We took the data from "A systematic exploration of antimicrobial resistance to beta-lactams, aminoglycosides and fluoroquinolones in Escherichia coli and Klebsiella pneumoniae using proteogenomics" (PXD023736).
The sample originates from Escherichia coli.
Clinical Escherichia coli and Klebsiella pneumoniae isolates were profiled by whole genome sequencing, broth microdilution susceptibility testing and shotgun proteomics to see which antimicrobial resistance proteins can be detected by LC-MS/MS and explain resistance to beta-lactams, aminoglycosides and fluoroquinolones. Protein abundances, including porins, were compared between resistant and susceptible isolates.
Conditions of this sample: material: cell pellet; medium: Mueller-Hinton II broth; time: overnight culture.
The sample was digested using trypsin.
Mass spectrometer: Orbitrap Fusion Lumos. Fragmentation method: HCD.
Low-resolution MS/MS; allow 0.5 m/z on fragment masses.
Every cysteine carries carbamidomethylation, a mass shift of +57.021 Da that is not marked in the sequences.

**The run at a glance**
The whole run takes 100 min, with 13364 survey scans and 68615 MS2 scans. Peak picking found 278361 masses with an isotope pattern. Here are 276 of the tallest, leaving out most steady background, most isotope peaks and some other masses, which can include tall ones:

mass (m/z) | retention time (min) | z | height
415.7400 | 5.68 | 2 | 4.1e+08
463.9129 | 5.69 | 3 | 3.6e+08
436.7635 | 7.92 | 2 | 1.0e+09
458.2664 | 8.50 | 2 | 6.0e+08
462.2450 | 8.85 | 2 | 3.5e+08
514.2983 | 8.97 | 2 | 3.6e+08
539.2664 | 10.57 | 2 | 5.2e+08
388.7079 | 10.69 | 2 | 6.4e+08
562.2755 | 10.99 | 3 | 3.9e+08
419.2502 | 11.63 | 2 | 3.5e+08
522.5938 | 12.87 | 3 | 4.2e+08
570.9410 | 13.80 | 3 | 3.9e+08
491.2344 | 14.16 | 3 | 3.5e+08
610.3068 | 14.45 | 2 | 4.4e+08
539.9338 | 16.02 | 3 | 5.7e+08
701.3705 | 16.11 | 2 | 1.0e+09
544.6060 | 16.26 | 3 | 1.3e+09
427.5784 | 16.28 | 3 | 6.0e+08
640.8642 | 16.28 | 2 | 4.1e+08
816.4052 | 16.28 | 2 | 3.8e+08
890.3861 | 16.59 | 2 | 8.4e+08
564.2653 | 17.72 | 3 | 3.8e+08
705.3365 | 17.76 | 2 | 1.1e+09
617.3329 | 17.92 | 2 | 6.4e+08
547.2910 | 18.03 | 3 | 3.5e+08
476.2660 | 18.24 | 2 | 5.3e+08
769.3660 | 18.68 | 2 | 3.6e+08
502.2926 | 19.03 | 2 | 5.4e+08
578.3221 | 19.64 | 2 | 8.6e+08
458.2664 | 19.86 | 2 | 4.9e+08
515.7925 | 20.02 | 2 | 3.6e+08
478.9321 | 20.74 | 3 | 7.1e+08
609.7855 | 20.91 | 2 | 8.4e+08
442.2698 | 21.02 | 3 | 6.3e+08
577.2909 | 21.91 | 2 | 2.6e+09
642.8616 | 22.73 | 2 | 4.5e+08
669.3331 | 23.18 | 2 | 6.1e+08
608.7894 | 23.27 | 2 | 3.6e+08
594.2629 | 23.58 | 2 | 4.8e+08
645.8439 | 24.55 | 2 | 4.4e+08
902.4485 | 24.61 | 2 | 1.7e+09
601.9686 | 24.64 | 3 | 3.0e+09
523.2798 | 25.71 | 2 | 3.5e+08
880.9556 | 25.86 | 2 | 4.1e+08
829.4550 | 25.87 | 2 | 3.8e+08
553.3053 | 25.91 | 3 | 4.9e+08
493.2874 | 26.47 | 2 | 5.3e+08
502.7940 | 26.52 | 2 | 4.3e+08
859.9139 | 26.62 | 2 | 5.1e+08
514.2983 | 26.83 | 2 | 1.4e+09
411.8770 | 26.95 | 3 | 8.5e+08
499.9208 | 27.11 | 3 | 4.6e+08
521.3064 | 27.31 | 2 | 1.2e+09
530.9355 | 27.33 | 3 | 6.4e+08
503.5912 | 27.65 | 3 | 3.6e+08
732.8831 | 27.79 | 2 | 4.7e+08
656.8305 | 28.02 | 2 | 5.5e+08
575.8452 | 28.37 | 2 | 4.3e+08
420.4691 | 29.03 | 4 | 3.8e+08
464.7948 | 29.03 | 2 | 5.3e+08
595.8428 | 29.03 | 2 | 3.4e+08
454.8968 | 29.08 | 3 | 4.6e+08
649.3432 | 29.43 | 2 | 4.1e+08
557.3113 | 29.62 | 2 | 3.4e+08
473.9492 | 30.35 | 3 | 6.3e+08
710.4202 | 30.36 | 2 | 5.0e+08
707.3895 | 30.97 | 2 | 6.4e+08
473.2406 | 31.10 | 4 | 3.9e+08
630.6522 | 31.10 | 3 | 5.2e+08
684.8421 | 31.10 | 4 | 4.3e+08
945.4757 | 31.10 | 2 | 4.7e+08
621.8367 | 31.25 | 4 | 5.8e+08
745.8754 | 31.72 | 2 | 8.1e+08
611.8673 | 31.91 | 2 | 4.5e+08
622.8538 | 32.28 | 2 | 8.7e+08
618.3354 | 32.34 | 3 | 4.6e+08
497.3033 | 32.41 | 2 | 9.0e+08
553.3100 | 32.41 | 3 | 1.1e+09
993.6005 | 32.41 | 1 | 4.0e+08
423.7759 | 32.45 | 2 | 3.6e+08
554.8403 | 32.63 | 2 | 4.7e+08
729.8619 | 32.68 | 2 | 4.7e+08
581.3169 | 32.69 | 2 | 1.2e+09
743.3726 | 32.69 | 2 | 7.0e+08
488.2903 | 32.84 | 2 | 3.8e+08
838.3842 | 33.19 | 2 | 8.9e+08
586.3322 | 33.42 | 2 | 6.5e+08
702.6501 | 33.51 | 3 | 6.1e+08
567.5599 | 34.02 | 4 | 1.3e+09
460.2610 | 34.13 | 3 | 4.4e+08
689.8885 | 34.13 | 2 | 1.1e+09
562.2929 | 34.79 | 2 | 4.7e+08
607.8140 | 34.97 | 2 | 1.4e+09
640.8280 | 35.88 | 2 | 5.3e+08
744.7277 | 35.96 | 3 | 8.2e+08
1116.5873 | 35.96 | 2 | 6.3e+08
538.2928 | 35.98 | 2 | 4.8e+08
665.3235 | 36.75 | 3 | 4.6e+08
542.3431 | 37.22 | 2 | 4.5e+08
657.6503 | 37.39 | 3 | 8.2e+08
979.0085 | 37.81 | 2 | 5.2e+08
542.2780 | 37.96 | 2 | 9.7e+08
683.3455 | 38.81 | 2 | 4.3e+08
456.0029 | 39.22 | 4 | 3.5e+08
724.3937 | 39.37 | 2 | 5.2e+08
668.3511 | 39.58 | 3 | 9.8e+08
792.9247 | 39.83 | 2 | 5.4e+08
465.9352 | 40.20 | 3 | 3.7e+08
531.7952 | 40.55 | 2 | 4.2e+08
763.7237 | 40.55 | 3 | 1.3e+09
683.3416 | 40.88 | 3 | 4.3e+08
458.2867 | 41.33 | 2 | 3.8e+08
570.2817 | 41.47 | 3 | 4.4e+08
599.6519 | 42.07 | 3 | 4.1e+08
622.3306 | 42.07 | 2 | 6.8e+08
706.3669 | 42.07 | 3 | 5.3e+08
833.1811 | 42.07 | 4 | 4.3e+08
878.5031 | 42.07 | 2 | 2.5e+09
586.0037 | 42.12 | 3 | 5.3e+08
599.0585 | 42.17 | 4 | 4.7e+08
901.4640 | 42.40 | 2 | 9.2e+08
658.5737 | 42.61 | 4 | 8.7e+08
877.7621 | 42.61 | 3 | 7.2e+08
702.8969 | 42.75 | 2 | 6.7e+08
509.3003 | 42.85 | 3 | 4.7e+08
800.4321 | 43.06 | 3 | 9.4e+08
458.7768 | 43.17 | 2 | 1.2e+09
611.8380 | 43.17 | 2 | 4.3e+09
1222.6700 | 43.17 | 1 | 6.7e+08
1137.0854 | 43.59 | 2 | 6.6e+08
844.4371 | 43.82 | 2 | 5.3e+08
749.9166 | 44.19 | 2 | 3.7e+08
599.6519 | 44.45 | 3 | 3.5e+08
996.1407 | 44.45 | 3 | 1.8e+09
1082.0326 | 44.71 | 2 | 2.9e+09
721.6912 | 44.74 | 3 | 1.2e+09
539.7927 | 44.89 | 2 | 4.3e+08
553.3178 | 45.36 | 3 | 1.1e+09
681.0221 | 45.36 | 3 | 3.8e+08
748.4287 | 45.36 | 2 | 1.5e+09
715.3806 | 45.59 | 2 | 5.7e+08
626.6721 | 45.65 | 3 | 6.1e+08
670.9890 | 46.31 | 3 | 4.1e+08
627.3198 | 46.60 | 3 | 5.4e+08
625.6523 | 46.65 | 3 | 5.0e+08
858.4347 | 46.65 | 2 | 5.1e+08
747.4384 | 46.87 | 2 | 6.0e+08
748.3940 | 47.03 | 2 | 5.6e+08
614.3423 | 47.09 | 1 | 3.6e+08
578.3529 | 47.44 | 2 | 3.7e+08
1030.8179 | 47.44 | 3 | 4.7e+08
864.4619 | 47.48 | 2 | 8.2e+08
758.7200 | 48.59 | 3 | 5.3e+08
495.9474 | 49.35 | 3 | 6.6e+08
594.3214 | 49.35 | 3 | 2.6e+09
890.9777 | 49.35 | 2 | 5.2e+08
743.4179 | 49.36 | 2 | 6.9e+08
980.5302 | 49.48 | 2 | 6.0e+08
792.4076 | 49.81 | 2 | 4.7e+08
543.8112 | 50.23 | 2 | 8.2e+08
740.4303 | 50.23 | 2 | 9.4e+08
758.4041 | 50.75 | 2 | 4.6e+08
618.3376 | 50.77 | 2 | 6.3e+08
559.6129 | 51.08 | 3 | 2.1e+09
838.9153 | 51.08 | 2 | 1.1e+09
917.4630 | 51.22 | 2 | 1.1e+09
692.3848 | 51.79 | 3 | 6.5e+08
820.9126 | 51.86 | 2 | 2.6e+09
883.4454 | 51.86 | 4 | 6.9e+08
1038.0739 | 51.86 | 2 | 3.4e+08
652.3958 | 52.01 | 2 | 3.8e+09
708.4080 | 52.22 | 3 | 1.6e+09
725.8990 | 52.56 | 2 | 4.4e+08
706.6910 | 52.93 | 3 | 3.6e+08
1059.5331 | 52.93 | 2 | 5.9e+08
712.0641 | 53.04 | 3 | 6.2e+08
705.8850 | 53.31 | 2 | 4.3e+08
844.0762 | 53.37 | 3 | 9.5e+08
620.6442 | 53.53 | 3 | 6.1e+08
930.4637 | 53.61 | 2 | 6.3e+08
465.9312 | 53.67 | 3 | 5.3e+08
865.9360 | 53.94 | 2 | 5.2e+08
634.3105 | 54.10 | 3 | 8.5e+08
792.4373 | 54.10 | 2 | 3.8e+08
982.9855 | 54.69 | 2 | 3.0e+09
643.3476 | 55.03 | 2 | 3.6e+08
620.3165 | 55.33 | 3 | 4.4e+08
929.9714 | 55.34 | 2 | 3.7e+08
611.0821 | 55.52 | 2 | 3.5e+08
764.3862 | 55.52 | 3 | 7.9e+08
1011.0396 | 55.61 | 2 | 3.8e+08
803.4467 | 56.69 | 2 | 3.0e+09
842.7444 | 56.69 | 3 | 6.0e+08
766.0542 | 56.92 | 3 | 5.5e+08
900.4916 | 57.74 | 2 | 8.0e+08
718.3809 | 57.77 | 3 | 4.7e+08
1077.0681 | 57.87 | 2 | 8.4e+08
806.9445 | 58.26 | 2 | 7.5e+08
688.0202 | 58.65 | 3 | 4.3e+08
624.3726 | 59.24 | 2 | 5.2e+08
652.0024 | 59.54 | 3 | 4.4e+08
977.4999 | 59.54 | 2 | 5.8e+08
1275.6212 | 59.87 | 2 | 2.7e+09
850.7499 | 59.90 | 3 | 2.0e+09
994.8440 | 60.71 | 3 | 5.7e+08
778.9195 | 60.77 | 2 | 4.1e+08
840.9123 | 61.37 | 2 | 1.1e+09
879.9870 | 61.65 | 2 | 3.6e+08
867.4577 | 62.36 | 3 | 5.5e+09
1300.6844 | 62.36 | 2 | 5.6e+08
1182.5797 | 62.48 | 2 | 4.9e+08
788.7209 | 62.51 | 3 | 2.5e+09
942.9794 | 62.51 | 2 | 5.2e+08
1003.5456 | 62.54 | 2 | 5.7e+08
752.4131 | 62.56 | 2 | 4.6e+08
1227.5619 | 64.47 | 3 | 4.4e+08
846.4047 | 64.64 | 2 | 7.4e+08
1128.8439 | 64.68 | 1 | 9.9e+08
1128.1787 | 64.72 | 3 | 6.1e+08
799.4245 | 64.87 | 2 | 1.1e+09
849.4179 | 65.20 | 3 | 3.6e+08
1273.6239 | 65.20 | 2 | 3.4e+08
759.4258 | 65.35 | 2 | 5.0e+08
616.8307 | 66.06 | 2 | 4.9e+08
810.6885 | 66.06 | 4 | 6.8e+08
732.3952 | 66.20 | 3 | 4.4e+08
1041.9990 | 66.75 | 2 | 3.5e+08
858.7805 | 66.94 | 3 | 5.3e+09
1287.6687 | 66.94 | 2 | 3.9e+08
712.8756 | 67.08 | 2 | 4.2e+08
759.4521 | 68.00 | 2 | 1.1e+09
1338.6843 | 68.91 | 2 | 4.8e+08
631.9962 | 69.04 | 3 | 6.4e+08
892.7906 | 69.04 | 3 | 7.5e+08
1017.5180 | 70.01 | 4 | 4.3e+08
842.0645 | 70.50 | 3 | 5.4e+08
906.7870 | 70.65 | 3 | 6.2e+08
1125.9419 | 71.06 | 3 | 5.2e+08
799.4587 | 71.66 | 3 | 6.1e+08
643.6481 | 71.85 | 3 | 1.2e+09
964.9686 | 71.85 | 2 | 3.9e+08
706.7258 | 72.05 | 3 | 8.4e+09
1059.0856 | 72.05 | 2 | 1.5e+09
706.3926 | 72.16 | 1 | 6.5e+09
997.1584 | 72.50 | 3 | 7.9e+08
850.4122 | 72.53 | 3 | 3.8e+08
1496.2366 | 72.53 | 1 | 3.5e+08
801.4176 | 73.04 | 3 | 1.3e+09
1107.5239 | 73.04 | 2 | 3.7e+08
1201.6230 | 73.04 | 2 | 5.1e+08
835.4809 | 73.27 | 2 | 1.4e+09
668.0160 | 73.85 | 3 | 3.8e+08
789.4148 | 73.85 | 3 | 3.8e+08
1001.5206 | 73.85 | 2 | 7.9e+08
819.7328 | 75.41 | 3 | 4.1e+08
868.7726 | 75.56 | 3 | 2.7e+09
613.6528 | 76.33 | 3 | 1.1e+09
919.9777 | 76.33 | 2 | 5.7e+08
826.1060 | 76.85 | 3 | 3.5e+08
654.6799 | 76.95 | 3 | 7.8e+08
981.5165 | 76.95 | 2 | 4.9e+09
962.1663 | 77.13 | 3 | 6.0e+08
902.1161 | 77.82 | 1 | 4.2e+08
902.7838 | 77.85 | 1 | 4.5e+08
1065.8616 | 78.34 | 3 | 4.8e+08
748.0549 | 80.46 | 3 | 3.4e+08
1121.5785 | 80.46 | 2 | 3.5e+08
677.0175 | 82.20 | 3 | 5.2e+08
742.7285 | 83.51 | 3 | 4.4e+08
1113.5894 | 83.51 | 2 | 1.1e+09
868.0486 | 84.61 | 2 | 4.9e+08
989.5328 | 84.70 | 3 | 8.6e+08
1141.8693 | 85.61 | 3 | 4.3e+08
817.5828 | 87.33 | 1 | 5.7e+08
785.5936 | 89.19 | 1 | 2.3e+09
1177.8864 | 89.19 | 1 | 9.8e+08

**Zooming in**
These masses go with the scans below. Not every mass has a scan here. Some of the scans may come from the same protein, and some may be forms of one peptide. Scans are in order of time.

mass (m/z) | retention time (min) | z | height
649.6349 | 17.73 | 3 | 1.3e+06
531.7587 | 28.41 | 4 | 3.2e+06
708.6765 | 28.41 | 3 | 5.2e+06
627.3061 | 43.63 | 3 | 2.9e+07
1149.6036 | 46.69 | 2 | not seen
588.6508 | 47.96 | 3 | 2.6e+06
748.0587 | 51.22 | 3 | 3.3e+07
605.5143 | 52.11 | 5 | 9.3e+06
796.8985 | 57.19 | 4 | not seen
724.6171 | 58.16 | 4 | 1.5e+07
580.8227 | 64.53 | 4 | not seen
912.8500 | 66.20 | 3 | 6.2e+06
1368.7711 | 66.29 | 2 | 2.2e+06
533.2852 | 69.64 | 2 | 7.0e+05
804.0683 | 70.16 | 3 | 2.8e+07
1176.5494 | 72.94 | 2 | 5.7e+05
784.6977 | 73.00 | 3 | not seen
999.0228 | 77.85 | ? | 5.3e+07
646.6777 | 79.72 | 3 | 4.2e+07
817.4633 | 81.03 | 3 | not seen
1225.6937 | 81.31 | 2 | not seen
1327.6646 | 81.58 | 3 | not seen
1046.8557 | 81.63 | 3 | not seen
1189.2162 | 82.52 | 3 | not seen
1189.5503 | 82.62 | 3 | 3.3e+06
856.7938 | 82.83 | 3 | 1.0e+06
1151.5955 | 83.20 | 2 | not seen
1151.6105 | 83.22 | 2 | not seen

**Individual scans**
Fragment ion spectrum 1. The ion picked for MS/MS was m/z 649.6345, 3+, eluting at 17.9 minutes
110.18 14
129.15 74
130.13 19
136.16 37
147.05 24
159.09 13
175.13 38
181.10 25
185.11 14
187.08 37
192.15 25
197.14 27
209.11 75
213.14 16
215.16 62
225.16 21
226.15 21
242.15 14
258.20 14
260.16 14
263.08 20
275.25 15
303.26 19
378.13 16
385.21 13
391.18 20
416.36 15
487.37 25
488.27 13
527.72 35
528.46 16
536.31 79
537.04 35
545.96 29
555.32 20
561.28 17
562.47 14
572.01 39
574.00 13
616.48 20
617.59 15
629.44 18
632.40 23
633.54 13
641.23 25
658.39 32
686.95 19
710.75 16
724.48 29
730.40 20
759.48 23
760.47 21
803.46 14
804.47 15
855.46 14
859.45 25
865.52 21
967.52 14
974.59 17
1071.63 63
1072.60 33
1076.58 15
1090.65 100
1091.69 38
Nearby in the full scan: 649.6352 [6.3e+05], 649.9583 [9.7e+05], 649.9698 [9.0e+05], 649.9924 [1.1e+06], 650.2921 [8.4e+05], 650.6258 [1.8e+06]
Shortlist:
- KYTFCTPGHMGGTAYQK [very likely]
Interpreted peaks: imm(H) at 110.18; y1-H2O+ at 129.15; imm(Y) at 136.16; y1+ at 147.05; b3++ at 197.14; y2-NH3+ at 258.20; y2+ at 275.25; y11++ at 574.00; b11++ at 641.23; y7+ at 724.48; y8+ at 855.46

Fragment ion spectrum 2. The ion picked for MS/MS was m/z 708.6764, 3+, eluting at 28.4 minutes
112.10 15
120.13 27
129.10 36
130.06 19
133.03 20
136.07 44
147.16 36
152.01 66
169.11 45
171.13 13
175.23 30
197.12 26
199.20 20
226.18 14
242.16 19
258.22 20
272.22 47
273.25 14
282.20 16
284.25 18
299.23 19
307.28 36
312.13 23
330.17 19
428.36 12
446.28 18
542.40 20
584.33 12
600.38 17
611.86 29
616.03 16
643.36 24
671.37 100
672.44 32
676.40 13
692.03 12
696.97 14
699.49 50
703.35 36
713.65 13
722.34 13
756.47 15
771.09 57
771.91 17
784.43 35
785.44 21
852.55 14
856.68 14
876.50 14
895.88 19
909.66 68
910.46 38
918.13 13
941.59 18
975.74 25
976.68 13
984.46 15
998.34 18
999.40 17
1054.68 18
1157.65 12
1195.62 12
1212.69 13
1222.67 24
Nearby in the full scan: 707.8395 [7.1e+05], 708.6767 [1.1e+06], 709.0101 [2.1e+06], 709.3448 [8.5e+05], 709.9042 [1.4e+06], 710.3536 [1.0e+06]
Shortlist:
- GRGEISAIQEVERDYNCK [near certain]
Interpreted peaks: y1-H2O+ at 129.10; imm(Y) at 136.07; y1+ at 147.16; b2-NH3+ at 197.12; y2+ at 307.28; y6++ at 428.36; y8++ at 542.40; y4+ at 584.33; b6+ at 600.38; a7+ at 643.36; b7+ at 671.37; b7+ isotope at 672.44; y5+ at 699.49; b13++ at 713.65; a8+ at 756.47; b14++ at 771.09; b8+ at 784.43; b8+ isotope at 785.44; b15++ at 852.55; b16++ at 909.66; y7+ at 984.46; y9+ at 1212.69

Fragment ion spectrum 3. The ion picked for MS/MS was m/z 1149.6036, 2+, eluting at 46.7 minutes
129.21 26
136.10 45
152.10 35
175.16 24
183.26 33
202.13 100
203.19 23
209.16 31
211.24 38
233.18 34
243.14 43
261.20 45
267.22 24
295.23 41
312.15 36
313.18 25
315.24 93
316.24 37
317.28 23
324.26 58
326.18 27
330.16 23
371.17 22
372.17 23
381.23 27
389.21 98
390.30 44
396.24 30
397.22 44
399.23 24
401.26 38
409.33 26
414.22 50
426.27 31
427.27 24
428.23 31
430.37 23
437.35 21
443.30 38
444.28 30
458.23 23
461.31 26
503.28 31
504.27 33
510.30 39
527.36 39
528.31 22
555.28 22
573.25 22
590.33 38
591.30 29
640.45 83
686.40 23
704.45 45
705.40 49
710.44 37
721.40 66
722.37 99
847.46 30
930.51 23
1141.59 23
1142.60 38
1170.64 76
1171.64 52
Shortlist:
- QVDAIIVSTSLPPEHPFYQR at M+1 [very likely]
Interpreted peaks: imm(Y) at 136.10; y1+ at 175.16; b2-NH3+ at 211.24; a3+ at 315.24; b3-NH3+ at 326.18; b4-H2O+ at 396.24; b4-NH3+ at 397.22; b4+ at 414.22; b5-NH3+ at 510.30; b5+ at 527.36; b6+ at 640.45; y5+ at 710.44; b7-H2O+ at 721.40; b7-NH3+ at 722.37; y6+ at 847.46; y9+ at 1170.64; y9+ isotope at 1171.64

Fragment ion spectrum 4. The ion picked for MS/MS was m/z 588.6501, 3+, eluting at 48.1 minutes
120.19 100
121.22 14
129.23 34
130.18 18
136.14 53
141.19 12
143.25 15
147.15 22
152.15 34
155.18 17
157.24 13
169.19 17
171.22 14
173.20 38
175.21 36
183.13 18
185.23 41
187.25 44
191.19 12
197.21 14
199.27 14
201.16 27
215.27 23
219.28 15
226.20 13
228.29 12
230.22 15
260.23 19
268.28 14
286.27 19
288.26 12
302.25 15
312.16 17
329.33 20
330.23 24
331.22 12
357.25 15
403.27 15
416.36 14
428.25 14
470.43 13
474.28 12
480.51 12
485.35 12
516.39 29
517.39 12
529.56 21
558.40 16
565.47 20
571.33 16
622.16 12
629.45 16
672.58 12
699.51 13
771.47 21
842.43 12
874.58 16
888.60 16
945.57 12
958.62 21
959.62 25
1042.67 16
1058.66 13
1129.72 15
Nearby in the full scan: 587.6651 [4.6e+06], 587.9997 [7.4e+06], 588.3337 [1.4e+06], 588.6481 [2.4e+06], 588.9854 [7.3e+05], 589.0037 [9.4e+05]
Shortlist:
- IVGMYSAPAGSTILIDR [likely]
- IVGMYAAPSGSTLLIDR [long shot]
Another sequence also explains some of the peaks.
Interpreted peaks (first sequence): imm(Y) at 136.14; y1+ at 175.21; a2+ at 185.23; y3+ at 403.27; b10++ at 474.28; y4+ at 516.39; y4+ isotope at 517.39; y5+ at 629.45; b14-H2O++ at 672.58; y8+ at 874.58; y9+ at 945.57; y10+ at 1042.67

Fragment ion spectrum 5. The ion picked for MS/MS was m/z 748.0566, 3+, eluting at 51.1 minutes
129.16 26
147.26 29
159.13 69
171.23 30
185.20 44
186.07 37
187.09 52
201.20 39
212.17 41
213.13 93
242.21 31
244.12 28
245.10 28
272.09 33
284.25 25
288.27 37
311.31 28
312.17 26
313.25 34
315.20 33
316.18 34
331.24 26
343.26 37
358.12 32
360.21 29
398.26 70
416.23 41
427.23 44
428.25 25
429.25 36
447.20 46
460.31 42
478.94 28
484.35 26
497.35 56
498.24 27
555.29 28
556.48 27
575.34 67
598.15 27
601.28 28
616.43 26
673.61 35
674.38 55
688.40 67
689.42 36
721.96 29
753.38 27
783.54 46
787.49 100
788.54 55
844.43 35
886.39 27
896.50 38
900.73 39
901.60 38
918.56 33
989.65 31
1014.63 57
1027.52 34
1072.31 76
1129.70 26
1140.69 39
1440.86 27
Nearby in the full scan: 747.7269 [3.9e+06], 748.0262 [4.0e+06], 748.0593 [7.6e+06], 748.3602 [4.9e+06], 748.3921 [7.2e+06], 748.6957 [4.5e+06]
Shortlist:
- SVQTVTGQPDVDQVVLDEAIK at M+1 [likely]
- SVQTVTGQ(deam)PDVDQVVLDEAIK [long shot]
Interpreted peaks (first sequence): y1-H2O+ at 129.16; y1+ at 147.26; a2+ at 159.13; b2+ at 187.09; y2-H2O+ at 242.21; y5++ at 288.27; y3-H2O+ at 313.25; b3+ at 315.20; y3+ at 331.24; b4-H2O+ at 398.26; b4+ at 416.23; y4+ at 460.31; b5-H2O+ at 497.35; y5+ at 575.34; b6+ at 616.43; y6+ at 688.40; y6+ isotope at 689.42; y7+ at 787.49; y7+ isotope at 788.54; y8+ at 886.39; y9+ at 1014.63; y10+ at 1129.70; y13+ at 1440.86

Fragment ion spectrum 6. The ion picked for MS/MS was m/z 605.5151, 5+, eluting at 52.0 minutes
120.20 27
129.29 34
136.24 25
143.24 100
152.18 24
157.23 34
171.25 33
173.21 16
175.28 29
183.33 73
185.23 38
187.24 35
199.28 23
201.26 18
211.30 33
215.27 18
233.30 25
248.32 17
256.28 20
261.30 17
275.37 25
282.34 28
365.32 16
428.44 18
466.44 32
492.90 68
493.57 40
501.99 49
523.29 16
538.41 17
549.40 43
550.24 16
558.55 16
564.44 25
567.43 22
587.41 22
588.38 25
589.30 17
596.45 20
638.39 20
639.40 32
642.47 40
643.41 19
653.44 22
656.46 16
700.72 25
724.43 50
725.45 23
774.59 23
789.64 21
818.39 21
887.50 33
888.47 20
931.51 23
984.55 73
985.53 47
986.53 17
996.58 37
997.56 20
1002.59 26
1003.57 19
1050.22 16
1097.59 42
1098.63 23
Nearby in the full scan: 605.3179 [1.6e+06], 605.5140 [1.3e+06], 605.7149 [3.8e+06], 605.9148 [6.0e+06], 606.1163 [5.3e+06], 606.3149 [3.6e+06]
Shortlist:
- GIPIATTTAVALAEHHDLDLPYCFNRK [very likely]
Interpreted peaks: imm(F) at 120.20; imm(Y) at 136.24; a2+ at 143.24; y2++ at 152.18; b2+ at 171.25; y7++ at 492.90; y8++ at 549.40; y4+ at 564.44; y15+++ at 639.40; y17+++ at 700.72; y5+ at 724.43; y5+ isotope at 725.45; y12++ at 789.64; y6+ at 887.50; y6+ isotope at 888.47; y7+ at 984.55; y7+ isotope at 985.53; b11+ at 996.58; b11+ isotope at 997.56; y17++ at 1050.22; y8+ at 1097.59; y8+ isotope at 1098.63

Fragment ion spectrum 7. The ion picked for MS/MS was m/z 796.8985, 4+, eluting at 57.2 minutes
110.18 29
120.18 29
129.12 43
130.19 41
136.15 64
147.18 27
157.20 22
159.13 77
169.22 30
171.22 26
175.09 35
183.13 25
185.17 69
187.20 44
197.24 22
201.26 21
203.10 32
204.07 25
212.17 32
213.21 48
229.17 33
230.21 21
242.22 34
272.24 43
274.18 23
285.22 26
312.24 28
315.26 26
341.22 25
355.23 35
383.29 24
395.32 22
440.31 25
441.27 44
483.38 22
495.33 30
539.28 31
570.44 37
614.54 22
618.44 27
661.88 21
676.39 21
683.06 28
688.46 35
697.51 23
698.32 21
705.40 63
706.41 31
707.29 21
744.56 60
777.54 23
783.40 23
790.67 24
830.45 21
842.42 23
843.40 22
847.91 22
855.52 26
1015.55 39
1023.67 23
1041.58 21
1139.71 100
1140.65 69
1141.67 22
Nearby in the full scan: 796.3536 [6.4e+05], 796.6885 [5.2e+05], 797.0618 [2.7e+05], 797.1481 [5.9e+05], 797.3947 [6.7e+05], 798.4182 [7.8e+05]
Shortlist:
- QTLDVPSIHFDSAWVPYTHFHPIYQGK at M+1 [very likely]
Interpreted peaks: imm(H) at 110.18; imm(F) at 120.18; y1-H2O+ at 129.12; imm(Y) at 136.15; y1+ at 147.18; imm(W) at 159.13; a3+ or y3-NH3+ at 315.26; b4-H2O+ at 440.31; y4+ at 495.33; b5-H2O+ at 539.28; y10++ at 614.54; y17+++ at 683.06; b13-H2O++ at 697.51; y6+ at 705.40; y12++ at 744.56; y19+++ at 777.54; y7+ at 842.42; y17++ at 1023.67

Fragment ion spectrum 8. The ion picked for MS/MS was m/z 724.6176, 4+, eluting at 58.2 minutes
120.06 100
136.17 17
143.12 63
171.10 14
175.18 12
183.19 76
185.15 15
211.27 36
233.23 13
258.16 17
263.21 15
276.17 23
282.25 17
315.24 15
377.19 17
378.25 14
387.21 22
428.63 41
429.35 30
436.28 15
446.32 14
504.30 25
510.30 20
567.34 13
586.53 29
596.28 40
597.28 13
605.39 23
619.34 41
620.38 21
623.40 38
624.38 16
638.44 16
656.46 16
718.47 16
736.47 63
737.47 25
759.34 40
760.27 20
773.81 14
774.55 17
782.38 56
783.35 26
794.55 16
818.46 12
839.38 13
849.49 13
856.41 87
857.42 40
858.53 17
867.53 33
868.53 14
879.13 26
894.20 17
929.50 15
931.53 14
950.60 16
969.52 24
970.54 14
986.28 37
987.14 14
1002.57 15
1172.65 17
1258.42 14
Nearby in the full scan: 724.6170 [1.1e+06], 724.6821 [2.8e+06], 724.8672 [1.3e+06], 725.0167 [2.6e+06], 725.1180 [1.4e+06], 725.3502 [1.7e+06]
Relative to scan 6, the neutral mass is about 128.10 Da lighter. Shared peaks include scan 6's b2+. Shifted by that mass, divided by the ion's charge: scan 6's y4+ to 436.28 (y3+ here), y5+ to 596.28 (y4+ here), y6+ to 759.34 (y5+ here), y7+ to 856.41 (y6+ here), y7++ to 428.63 (y6++ here).
Shortlist:
- GIPIATTTAVALAEHHDLDLPYCFNR [near certain]
Interpreted peaks: imm(F) at 120.06; imm(Y) at 136.17; a2+ at 143.12; b2+ at 171.10; y1+ at 175.18; y6++ at 428.63; y3+ at 436.28; y4+ at 596.28; y4+ isotope at 597.28; y5+ at 759.34; y5+ isotope at 760.27; y6-NH3+ or y22+++ at 839.38; y6+ at 856.41; y6+ isotope at 857.42; y14++ at 894.20; y15++ at 950.60; y7+ at 969.52; y7+ isotope at 970.54; y16++ at 986.28; y22++ at 1258.42

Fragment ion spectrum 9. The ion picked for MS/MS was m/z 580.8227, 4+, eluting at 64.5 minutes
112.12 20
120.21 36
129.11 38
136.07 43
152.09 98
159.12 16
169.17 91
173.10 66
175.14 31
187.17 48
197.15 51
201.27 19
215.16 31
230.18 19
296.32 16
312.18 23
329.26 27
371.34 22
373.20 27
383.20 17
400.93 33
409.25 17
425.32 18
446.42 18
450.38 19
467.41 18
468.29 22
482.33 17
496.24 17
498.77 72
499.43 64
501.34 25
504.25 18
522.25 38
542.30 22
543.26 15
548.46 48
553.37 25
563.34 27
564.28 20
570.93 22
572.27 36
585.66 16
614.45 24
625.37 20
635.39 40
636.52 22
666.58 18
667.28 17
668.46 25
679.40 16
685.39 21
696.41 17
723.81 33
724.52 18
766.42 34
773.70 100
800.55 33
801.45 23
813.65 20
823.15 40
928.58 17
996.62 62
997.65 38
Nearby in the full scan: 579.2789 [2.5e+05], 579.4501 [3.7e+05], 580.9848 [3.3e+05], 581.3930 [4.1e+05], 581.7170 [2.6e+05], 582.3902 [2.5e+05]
Shortlist:
- SLAHLLMMNDVVPVWLKPTR [near certain]
Interpreted peaks: imm(W) at 159.12; a2+ at 173.10; y1+ at 175.14; y3++ at 187.17; b2+ at 201.27; y3+ at 373.20; y6++ at 400.93; b4+ at 409.25; y7++ at 450.38; y8++ at 498.77; y4+ at 501.34; b5-H2O+ at 504.25; b5+ at 522.25; y9++ at 548.46; y5+ at 614.45; b6+ at 635.39; b7+ at 766.42; y6+ at 800.55; y8+ at 996.62; y8+ isotope at 997.65

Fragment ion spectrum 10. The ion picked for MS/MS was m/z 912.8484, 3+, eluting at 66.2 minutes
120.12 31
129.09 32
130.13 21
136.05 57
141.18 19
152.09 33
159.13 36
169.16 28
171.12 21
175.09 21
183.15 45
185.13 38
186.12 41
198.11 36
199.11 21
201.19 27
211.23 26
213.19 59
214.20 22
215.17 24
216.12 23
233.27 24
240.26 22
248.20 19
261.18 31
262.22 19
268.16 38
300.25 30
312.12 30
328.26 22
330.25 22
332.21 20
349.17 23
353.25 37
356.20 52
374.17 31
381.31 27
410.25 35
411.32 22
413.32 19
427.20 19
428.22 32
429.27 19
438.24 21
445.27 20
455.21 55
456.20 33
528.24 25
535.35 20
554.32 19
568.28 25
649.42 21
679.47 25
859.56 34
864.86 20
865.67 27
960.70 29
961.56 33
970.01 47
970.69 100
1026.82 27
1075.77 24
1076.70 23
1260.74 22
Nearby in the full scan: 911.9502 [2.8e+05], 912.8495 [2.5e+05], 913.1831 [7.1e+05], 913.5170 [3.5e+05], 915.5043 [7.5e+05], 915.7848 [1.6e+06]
Shortlist:
- GTNTVIVLPIGIGQLGKDTPINWTTK [near certain]
Interpreted peaks: y1-H2O+ at 129.09; b2-H2O+ at 141.18; y3++ at 175.09; y2+ at 248.20; y4++ at 268.16; y3-NH3+ at 332.21; y3+ at 349.17; b4-H2O+ at 356.20; b4+ at 374.17; a5+ at 445.27; y4+ at 535.35; b6-H2O+ at 568.28; y5+ at 649.42; y7+ at 859.56; y16++ at 864.86; y8+ at 960.70; y18++ at 970.01; y19++ at 1026.82; y9+ at 1075.77; y11+ at 1260.74

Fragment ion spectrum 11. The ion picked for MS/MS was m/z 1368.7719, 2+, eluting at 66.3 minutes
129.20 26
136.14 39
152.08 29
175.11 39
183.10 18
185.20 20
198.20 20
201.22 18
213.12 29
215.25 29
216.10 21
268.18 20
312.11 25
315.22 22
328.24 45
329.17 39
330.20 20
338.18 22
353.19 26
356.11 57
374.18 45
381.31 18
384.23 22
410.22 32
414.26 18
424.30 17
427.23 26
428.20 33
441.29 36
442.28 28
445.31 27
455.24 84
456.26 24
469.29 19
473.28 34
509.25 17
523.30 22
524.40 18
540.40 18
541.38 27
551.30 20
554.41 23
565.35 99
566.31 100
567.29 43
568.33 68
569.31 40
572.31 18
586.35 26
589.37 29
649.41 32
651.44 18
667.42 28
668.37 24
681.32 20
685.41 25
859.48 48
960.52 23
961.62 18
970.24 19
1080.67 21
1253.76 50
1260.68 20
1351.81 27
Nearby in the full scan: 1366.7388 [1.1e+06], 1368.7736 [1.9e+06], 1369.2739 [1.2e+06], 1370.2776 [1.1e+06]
The same neutral mass as scan 10, in a different charge state and at about the same time. Recurring here: that scan's b4+, y5+, y7+, y8+, y11+ and y18++.
Shortlist:
- GTNTVIVLPIGIGQLGKDTPINWTTK [very likely]
Interpreted peaks: y1-H2O+ at 129.20; b4-H2O+ at 356.11; b4+ at 374.18; a5+ at 445.31; b5-H2O+ at 455.24; b5+ at 473.28; b6-H2O+ at 568.33; b6+ at 586.35; y5+ at 649.41; b7-H2O+ at 667.42; b7+ at 685.41; y7+ at 859.48; y8+ at 960.52; y18++ at 970.24; y11+ at 1260.68

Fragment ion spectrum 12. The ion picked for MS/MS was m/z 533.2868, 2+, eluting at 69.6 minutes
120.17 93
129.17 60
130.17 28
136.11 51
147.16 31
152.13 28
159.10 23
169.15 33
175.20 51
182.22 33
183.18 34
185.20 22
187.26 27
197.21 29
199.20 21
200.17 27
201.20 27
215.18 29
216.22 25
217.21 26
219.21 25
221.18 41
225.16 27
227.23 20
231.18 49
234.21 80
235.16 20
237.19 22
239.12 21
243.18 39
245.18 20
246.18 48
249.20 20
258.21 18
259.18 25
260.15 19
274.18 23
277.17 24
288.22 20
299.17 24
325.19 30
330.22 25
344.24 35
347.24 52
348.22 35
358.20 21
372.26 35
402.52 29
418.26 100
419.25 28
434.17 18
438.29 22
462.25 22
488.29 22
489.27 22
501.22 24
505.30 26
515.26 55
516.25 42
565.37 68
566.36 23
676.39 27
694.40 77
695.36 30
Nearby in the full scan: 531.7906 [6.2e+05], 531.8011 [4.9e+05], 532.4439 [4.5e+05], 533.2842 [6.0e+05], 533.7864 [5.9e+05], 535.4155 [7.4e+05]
Shortlist:
- (pyro)-QFIEFALSK [near certain]
Interpreted peaks: imm(F) at 120.17; y1-H2O+ at 129.17; y1+ at 147.16; a2+ at 231.18; y2+ at 234.21; b2+ at 259.18; y3-NH3+ at 330.22; a3+ at 344.24; y3+ at 347.24; b3+ at 372.26; y4+ at 418.26; y4+ isotope at 419.25; b4+ at 501.22; y5+ at 565.37; y5+ isotope at 566.36; y6-H2O+ at 676.39; y6+ at 694.40; y6+ isotope at 695.36

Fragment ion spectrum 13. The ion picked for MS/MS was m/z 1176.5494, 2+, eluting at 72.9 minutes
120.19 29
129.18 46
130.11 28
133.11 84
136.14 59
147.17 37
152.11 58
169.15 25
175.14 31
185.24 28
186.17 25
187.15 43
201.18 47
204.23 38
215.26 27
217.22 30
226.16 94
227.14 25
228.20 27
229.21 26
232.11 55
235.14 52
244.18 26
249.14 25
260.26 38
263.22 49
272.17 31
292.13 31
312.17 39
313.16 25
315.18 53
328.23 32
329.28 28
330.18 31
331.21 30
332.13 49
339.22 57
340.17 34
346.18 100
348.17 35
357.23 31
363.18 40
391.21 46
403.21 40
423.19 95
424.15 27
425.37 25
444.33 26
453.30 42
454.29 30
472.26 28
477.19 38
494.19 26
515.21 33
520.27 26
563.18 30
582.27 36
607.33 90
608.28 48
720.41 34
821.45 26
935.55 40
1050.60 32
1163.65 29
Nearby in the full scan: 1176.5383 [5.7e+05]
Shortlist:
- MMCANPQLNELDNTISEMLK [very likely]
Interpreted peaks: y1-H2O+ at 129.18; y1+ at 147.17; a2+ at 235.14; y2+ at 260.26; b2+ at 263.22; y3+ at 391.21; b3+ at 423.19; b3+ isotope at 424.15; b4+ at 494.19; y4+ at 520.27; y10++ at 582.27; y5+ at 607.33; y6+ at 720.41; y7+ at 821.45; y8+ at 935.55; y9+ at 1050.60; y10+ at 1163.65

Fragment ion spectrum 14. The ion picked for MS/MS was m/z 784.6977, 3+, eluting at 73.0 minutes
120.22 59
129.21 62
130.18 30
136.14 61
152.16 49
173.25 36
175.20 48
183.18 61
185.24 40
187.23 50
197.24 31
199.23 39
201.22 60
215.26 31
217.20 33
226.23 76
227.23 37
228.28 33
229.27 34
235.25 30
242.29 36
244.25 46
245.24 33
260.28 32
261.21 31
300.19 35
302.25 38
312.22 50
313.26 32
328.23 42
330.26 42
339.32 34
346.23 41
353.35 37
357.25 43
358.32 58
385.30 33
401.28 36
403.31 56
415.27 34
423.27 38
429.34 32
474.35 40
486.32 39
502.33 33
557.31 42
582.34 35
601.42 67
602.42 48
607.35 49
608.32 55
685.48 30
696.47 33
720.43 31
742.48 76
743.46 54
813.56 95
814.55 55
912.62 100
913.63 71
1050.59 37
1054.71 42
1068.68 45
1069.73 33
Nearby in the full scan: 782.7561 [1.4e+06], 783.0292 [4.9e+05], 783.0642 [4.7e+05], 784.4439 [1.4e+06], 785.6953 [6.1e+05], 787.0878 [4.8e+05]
The same neutral mass as scan 13, in a different charge state and at about the same time. Recurring here: scan 13's b3+, y2+, y5+, y6+, y9+ and y10++.
Shortlist:
- MMCANPQLNELDNTISEMLK [very likely]
Interpreted peaks: y2+ at 260.28; b3+ at 423.27; y10++ at 582.34; y5+ at 607.35; b5+ at 608.32; y6+ at 720.43; y9+ at 1050.59

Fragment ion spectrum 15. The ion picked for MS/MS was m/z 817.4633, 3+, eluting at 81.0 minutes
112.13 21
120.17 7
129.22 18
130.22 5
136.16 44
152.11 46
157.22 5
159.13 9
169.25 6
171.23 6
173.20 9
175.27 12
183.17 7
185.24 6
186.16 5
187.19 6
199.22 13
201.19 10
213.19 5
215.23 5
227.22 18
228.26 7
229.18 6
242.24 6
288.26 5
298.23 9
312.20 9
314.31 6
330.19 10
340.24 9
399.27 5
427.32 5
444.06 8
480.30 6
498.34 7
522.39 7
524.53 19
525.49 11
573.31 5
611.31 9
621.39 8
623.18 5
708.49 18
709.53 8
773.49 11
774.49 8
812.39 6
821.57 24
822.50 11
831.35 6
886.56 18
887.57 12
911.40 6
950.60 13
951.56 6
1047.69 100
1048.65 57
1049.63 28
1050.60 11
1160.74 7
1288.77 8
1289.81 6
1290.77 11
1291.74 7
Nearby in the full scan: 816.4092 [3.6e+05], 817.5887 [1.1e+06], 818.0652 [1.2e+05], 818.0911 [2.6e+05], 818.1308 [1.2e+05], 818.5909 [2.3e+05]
Shortlist:
- KFPAETVLYLGALPELSVSFLR [near certain]
Interpreted peaks: imm(F) at 120.17; imm(Y) at 136.16; y1-H2O+ at 157.22; y1+ at 175.27; b3++ at 187.19; y2+ at 288.26; b4-NH3+ at 427.32; b8++ at 444.06; y4+ at 522.39; y9++ at 524.53; b5+ at 573.31; y5+ at 621.39; y6+ at 708.49; y6+ isotope at 709.53; b7+ at 773.49; y7+ at 821.57; y7+ isotope at 822.50; b8+ at 886.56; b8+ isotope at 887.57; y8+ at 950.60; y8+ isotope at 951.56; y9+ at 1047.69; y9+ isotope at 1048.65; y10+ at 1160.74; y12+ at 1288.77; y12+ isotope at 1289.81; b12+ at 1290.77; b12+ isotope at 1291.74

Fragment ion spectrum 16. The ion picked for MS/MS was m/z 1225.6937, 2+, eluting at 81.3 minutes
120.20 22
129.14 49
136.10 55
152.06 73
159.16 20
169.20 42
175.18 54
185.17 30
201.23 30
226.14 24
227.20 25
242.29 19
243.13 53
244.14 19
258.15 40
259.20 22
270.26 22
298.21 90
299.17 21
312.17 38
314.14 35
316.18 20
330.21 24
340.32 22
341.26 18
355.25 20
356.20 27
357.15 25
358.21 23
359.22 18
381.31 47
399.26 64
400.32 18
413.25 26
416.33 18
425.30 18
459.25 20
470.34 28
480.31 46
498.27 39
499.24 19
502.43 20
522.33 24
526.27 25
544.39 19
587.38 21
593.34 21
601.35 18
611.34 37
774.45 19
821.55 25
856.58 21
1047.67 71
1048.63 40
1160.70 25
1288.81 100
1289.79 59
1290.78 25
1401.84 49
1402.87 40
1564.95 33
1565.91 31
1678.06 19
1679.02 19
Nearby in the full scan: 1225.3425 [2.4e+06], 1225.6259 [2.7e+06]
Same neutral mass as scan 15, in a different charge state and at about the same time. Shared peaks include that scan's b12+, y1+, y4+, y7+, y9+, y10+ and y12+.
Shortlist:
- KFPAETVLYLGALPELSVSFLR [very likely]
Interpreted peaks: imm(F) at 120.20; imm(Y) at 136.10; y1+ at 175.18; b2-H2O+ at 258.15; y2-H2O+ at 270.26; b3-H2O+ at 355.25; b3-NH3+ at 356.20; a4+ at 416.33; y4+ at 522.33; y7+ at 821.55; y9+ at 1047.67; y9+ isotope at 1048.63; y10+ at 1160.70; y12+ at 1288.81; y12+ isotope at 1289.79; b12+ at 1290.78; y13+ at 1401.84; y13+ isotope at 1402.87; y14+ at 1564.95; y14+ isotope at 1565.91; y15+ at 1678.06; y15+ isotope at 1679.02

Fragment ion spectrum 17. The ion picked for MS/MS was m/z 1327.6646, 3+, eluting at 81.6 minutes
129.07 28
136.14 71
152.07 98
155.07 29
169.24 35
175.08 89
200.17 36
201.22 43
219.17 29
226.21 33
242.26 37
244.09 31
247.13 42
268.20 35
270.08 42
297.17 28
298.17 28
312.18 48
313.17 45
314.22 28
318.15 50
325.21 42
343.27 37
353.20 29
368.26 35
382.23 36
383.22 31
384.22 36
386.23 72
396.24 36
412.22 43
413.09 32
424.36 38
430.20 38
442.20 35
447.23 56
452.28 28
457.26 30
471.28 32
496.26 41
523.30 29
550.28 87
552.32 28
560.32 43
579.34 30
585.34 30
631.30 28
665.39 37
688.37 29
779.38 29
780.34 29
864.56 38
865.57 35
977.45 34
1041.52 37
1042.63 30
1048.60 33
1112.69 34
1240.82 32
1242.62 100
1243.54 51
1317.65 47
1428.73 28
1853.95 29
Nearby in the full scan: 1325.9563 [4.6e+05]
Shortlist:
- IDIDQEKAQALGVSINDINTTLGAAWGGSYVNDFIDR at M+1 [likely]
- IDIDQEKAQALGVSINDINTTLGAAWGGSYVN(deam)DFIDR [long shot]
The 1 Da shift has two readings: isotope or deamidation.
Interpreted peaks (first sequence): imm(Y) at 136.14; y1+ at 175.08; a2+ at 201.22; b4+ at 457.26; y4+ at 550.28; b5+ at 585.34; y5+ at 665.39; y6+ at 779.38; y8+ or b9+ at 1041.52; b10+ at 1112.69; y11+ at 1242.62; y11+ isotope at 1243.54; y12+ at 1428.73

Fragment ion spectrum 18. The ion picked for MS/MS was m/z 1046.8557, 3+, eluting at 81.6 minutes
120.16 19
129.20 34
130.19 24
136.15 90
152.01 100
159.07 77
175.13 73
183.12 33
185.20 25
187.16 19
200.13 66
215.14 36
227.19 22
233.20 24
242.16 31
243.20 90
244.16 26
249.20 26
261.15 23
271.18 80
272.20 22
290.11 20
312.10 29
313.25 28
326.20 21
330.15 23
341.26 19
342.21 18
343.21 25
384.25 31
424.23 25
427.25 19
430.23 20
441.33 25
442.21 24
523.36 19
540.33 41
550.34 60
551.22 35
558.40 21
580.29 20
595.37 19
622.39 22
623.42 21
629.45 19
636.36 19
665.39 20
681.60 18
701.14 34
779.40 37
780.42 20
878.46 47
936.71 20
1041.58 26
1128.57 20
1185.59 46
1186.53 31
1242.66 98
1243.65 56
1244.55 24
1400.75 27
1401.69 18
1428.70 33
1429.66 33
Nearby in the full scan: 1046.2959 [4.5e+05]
Shortlist:
- AQALGVSINDINTTLGAAWGGSYVNDFIDR [near certain]
Interpreted peaks: imm(F) at 120.16; imm(Y) at 136.15; imm(W) at 159.07; y1+ at 175.13; b2-NH3+ at 183.12; b2+ at 200.13; a3+ at 243.20; b3+ at 271.18; y2+ at 290.11; b4+ at 384.25; b5-NH3+ at 424.23; b5+ at 441.33; b6-NH3+ at 523.36; b6+ at 540.33; y4+ at 550.34; y5+ at 665.39; y6+ at 779.40; y6+ isotope at 780.42; y7+ at 878.46; y8+ at 1041.58; y9+ at 1128.57; y10+ at 1185.59; y10+ isotope at 1186.53; y11+ at 1242.66; y11+ isotope at 1243.65; y12+ at 1428.70; y12+ isotope at 1429.66

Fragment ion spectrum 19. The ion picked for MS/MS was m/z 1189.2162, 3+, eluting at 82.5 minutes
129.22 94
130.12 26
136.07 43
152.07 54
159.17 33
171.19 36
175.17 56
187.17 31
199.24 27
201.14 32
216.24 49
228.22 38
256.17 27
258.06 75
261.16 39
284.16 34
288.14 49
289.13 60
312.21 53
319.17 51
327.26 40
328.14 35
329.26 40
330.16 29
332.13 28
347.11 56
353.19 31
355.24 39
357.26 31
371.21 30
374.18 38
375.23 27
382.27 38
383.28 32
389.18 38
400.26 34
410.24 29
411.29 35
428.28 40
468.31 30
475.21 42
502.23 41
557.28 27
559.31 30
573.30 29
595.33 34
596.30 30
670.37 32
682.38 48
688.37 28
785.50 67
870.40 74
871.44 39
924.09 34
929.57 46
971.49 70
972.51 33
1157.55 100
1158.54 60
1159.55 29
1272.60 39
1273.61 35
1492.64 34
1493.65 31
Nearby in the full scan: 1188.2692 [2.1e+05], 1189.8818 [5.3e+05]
Shortlist:
- STGEAMELMEQLASKLPTGVGYDWTGMSYQER [very likely]
Interpreted peaks: imm(Y) at 136.07; imm(W) at 159.17; y1+ at 175.17; b8++ at 410.24; b6-H2O+ at 559.31; y4+ at 595.33; y5+ at 682.38; b7-H2O+ at 688.37; y7+ at 870.40; y7+ isotope at 871.44; y16++ at 924.09; y8+ at 971.49; y8+ isotope at 972.51; y9+ at 1157.55; y9+ isotope at 1158.54; y10+ at 1272.60; y10+ isotope at 1273.61; y12+ at 1492.64; y12+ isotope at 1493.65

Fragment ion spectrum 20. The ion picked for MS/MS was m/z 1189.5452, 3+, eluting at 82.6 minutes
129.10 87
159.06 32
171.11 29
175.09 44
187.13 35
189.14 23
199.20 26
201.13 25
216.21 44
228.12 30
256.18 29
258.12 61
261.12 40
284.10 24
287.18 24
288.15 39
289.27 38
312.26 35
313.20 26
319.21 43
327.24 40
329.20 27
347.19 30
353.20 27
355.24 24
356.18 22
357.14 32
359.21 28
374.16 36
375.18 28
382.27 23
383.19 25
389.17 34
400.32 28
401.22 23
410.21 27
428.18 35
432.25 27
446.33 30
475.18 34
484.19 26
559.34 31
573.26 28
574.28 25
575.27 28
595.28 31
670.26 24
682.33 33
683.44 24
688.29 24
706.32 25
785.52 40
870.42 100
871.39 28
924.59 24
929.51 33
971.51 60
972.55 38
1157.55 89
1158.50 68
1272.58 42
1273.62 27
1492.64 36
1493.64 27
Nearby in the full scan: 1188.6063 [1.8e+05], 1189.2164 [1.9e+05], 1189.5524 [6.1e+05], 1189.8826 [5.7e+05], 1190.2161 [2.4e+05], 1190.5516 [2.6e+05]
Shortlist:
- STGEAMELMEQLASKLPTGVGYDWTGMSYQER at M+1 [likely]
- STGEAMELMEQ(deam)LASKLPTGVGYDWTGMSYQER [long shot]
The 1 Da shift has two readings: isotope or deamidation.
Interpreted peaks (first sequence): imm(W) at 159.06; b2-H2O+ at 171.11; y1+ at 175.09; b2+ at 189.14; b3-H2O+ at 228.12; y2-NH3+ at 287.18; b4-H2O+ at 357.14; b8++ at 410.21; b5-H2O+ at 428.18; y3+ at 432.25; b5+ at 446.33; y4+ at 595.28; y5+ at 682.33; b7-H2O+ at 688.29; b7+ at 706.32; y7+ at 870.42; y7+ isotope at 871.39; y8+ at 971.51; y8+ isotope at 972.55; y9+ at 1157.55; y9+ isotope at 1158.50; y10+ at 1272.58; y10+ isotope at 1273.62; y12+ at 1492.64; y12+ isotope at 1493.64

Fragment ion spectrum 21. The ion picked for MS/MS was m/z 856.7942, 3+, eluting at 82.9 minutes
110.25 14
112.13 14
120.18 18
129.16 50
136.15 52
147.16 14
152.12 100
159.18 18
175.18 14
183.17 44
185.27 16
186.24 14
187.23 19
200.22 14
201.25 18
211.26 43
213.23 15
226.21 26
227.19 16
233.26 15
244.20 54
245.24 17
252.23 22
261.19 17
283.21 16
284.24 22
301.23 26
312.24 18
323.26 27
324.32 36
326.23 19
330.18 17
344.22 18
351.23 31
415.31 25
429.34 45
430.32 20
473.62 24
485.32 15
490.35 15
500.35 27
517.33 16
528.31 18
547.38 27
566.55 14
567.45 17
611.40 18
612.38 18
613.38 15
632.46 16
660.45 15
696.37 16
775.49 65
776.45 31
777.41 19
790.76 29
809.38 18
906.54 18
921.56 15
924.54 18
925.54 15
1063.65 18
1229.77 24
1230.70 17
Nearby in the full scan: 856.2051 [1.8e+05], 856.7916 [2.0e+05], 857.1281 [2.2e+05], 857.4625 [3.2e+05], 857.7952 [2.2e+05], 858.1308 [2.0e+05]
Shortlist:
- VSANMILPYPPGVPLLMPGEMLTK [very likely]
Interpreted peaks: y1-H2O+ at 129.16; imm(Y) at 136.15; y1+ at 147.16; a2+ at 159.18; b2+ at 187.23; y3-NH3+ or a4+ at 344.22; b5-H2O+ at 485.32; y7+ or b15++ at 775.49; y15++ at 790.76; b8-NH3+ at 809.38; y8+ at 906.54; y11+ at 1229.77; y11+ isotope at 1230.70

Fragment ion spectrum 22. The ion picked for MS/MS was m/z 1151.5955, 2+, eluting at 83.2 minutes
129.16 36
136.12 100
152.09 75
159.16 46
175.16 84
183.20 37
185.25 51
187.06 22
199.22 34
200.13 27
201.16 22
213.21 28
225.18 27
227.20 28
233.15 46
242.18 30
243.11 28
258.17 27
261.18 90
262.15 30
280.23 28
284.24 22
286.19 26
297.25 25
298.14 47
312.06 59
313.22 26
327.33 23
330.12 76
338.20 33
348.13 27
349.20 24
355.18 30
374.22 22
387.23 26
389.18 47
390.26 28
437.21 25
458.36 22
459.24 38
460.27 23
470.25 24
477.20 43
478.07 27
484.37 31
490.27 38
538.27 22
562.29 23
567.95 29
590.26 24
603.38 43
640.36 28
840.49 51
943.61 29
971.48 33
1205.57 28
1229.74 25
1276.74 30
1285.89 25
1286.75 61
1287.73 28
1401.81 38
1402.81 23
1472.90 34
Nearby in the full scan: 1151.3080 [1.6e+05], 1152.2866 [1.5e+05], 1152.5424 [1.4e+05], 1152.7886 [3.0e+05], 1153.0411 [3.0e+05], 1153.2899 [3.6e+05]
Shortlist:
- ESMEIIQAN(deam)GATLAGVLISLDR [long shot]
Interpreted peaks: y1+ at 175.16; b2-H2O+ at 199.22; b3-H2O+ at 330.12; b3+ at 348.13; b4-H2O+ at 459.24; b4+ at 477.20; y4+ at 490.27; a5+ at 562.29; b5+ at 590.26; y5+ at 603.38; y9+ at 943.61; y13+ at 1285.89

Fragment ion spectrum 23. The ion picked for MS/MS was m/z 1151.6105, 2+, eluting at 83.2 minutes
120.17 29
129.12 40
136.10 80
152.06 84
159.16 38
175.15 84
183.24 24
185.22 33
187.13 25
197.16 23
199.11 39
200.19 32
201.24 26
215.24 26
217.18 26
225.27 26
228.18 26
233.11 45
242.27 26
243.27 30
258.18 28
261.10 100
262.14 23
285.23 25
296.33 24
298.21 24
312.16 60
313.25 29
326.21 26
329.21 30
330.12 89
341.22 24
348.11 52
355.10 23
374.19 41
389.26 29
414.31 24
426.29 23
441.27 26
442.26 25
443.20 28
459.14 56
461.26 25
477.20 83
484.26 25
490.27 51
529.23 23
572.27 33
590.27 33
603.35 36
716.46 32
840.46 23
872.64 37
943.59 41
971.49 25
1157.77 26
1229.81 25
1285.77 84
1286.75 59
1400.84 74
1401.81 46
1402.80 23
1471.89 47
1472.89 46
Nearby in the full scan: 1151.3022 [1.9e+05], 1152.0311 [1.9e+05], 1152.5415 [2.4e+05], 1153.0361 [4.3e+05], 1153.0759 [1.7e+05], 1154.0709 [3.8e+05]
Shortlist:
- ESMEIIQAN(deam)GATLAGVLISLDR [very likely]
Interpreted peaks: y1+ at 175.15; b2-H2O+ at 199.11; b2+ at 217.18; b3-H2O+ at 330.12; b3+ at 348.11; b4-H2O+ at 459.14; b4+ at 477.20; y4+ at 490.27; b5-H2O+ at 572.27; b5+ at 590.27; y5+ at 603.35; y6+ at 716.46; y8+ at 872.64; y9+ at 943.59; y11+ at 1157.77; y13+ at 1285.77; y13+ isotope at 1286.75; y14+ at 1400.84; y14+ isotope at 1401.81; y15+ at 1471.89; y15+ isotope at 1472.89

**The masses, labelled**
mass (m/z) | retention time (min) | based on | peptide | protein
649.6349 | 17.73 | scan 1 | KYTFCTPGHMGGTAYQK | ldcC
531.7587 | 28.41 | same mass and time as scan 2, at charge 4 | GRGEISAIQEVERDYNCK | pyrE
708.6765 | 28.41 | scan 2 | GRGEISAIQEVERDYNCK | pyrE
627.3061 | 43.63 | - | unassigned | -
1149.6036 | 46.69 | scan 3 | QVDAIIVSTSLPPEHPFYQR at M+1 | cra
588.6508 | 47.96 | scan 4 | IVGMYSAPAGSTILIDR (uncertain) | cadA, if the peptide is right
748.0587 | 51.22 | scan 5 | SVQTVTGQPDVDQVVLDEAIK at M+1 (modification uncertain) | ybiS
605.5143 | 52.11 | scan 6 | GIPIATTTAVALAEHHDLDLPYCFNRK | pyrE
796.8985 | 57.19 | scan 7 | QTLDVPSIHFDSAWVPYTHFHPIYQGK at M+1 | ldcC
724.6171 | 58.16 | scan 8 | GIPIATTTAVALAEHHDLDLPYCFNR | pyrE
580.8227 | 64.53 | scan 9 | SLAHLLMMNDVVPVWLKPTR | ldcC
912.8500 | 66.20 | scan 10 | GTNTVIVLPIGIGQLGKDTPINWTTK | ybiS
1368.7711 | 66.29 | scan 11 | GTNTVIVLPIGIGQLGKDTPINWTTK | ybiS
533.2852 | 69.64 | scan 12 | (pyro)-QFIEFALSK | pyrE
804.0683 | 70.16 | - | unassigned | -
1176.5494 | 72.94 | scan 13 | MMCANPQLNELDNTISEMLK | hslJ
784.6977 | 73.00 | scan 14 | MMCANPQLNELDNTISEMLK | hslJ
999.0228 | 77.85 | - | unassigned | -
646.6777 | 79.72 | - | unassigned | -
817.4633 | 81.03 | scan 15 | KFPAETVLYLGALPELSVSFLR | cra
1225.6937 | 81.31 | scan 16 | KFPAETVLYLGALPELSVSFLR | cra
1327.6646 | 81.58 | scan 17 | IDIDQEKAQALGVSINDINTTLGAAWGGSYVNDFIDR at M+1 (uncertain) | acrB
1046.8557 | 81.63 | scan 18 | AQALGVSINDINTTLGAAWGGSYVNDFIDR | acrB
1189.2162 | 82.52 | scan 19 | STGEAMELMEQLASKLPTGVGYDWTGMSYQER | acrB
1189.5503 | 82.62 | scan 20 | STGEAMELMEQLASKLPTGVGYDWTGMSYQER at M+1 (uncertain) | acrB
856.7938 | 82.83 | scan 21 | VSANMILPYPPGVPLLMPGEMLTK | ldcC
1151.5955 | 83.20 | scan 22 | ESMEIIQAN(deam)GATLAGVLISLDR (only a guess) | pyrE, if the peptide is right
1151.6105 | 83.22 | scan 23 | ESMEIIQAN(deam)GATLAGVLISLDR | pyrE

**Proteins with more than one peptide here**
- Scans 1, 7, 9 and 21: 4 peptides of Constitutive lysine decarboxylase (ldcC, P52095). These scans cover residues 144-160, 247-266, 320-346 and 644-667 of its 713 residues.
- Scans 2, 6, 8, 12 and 23: 5 peptides of Orotate phosphoribosyltransferase (pyrE, P0A7E3). These scans cover residues 7-15, 74-100, 135-156 and 160-177 of its 213 residues. Scan 22 may belong here too.
- Scans 3, 15 and 16: 2 peptides of Catabolite repressor/activator (cra, P0ACP3). These scans cover residues 117-136 and 176-197 of its 334 residues.
- Scans 5, 10 and 11: 2 peptides of Probable L,D-transpeptidase YbiS (ybiS, P0AAY0). These scans cover residues 116-141 and 276-296 of its 306 residues.
- Scans 17, 18, 19 and 20: 3 peptides of Multidrug efflux pump subunit AcrB (acrB, P31224). These scans cover residues 729-765 and 836-867 of its 1049 residues.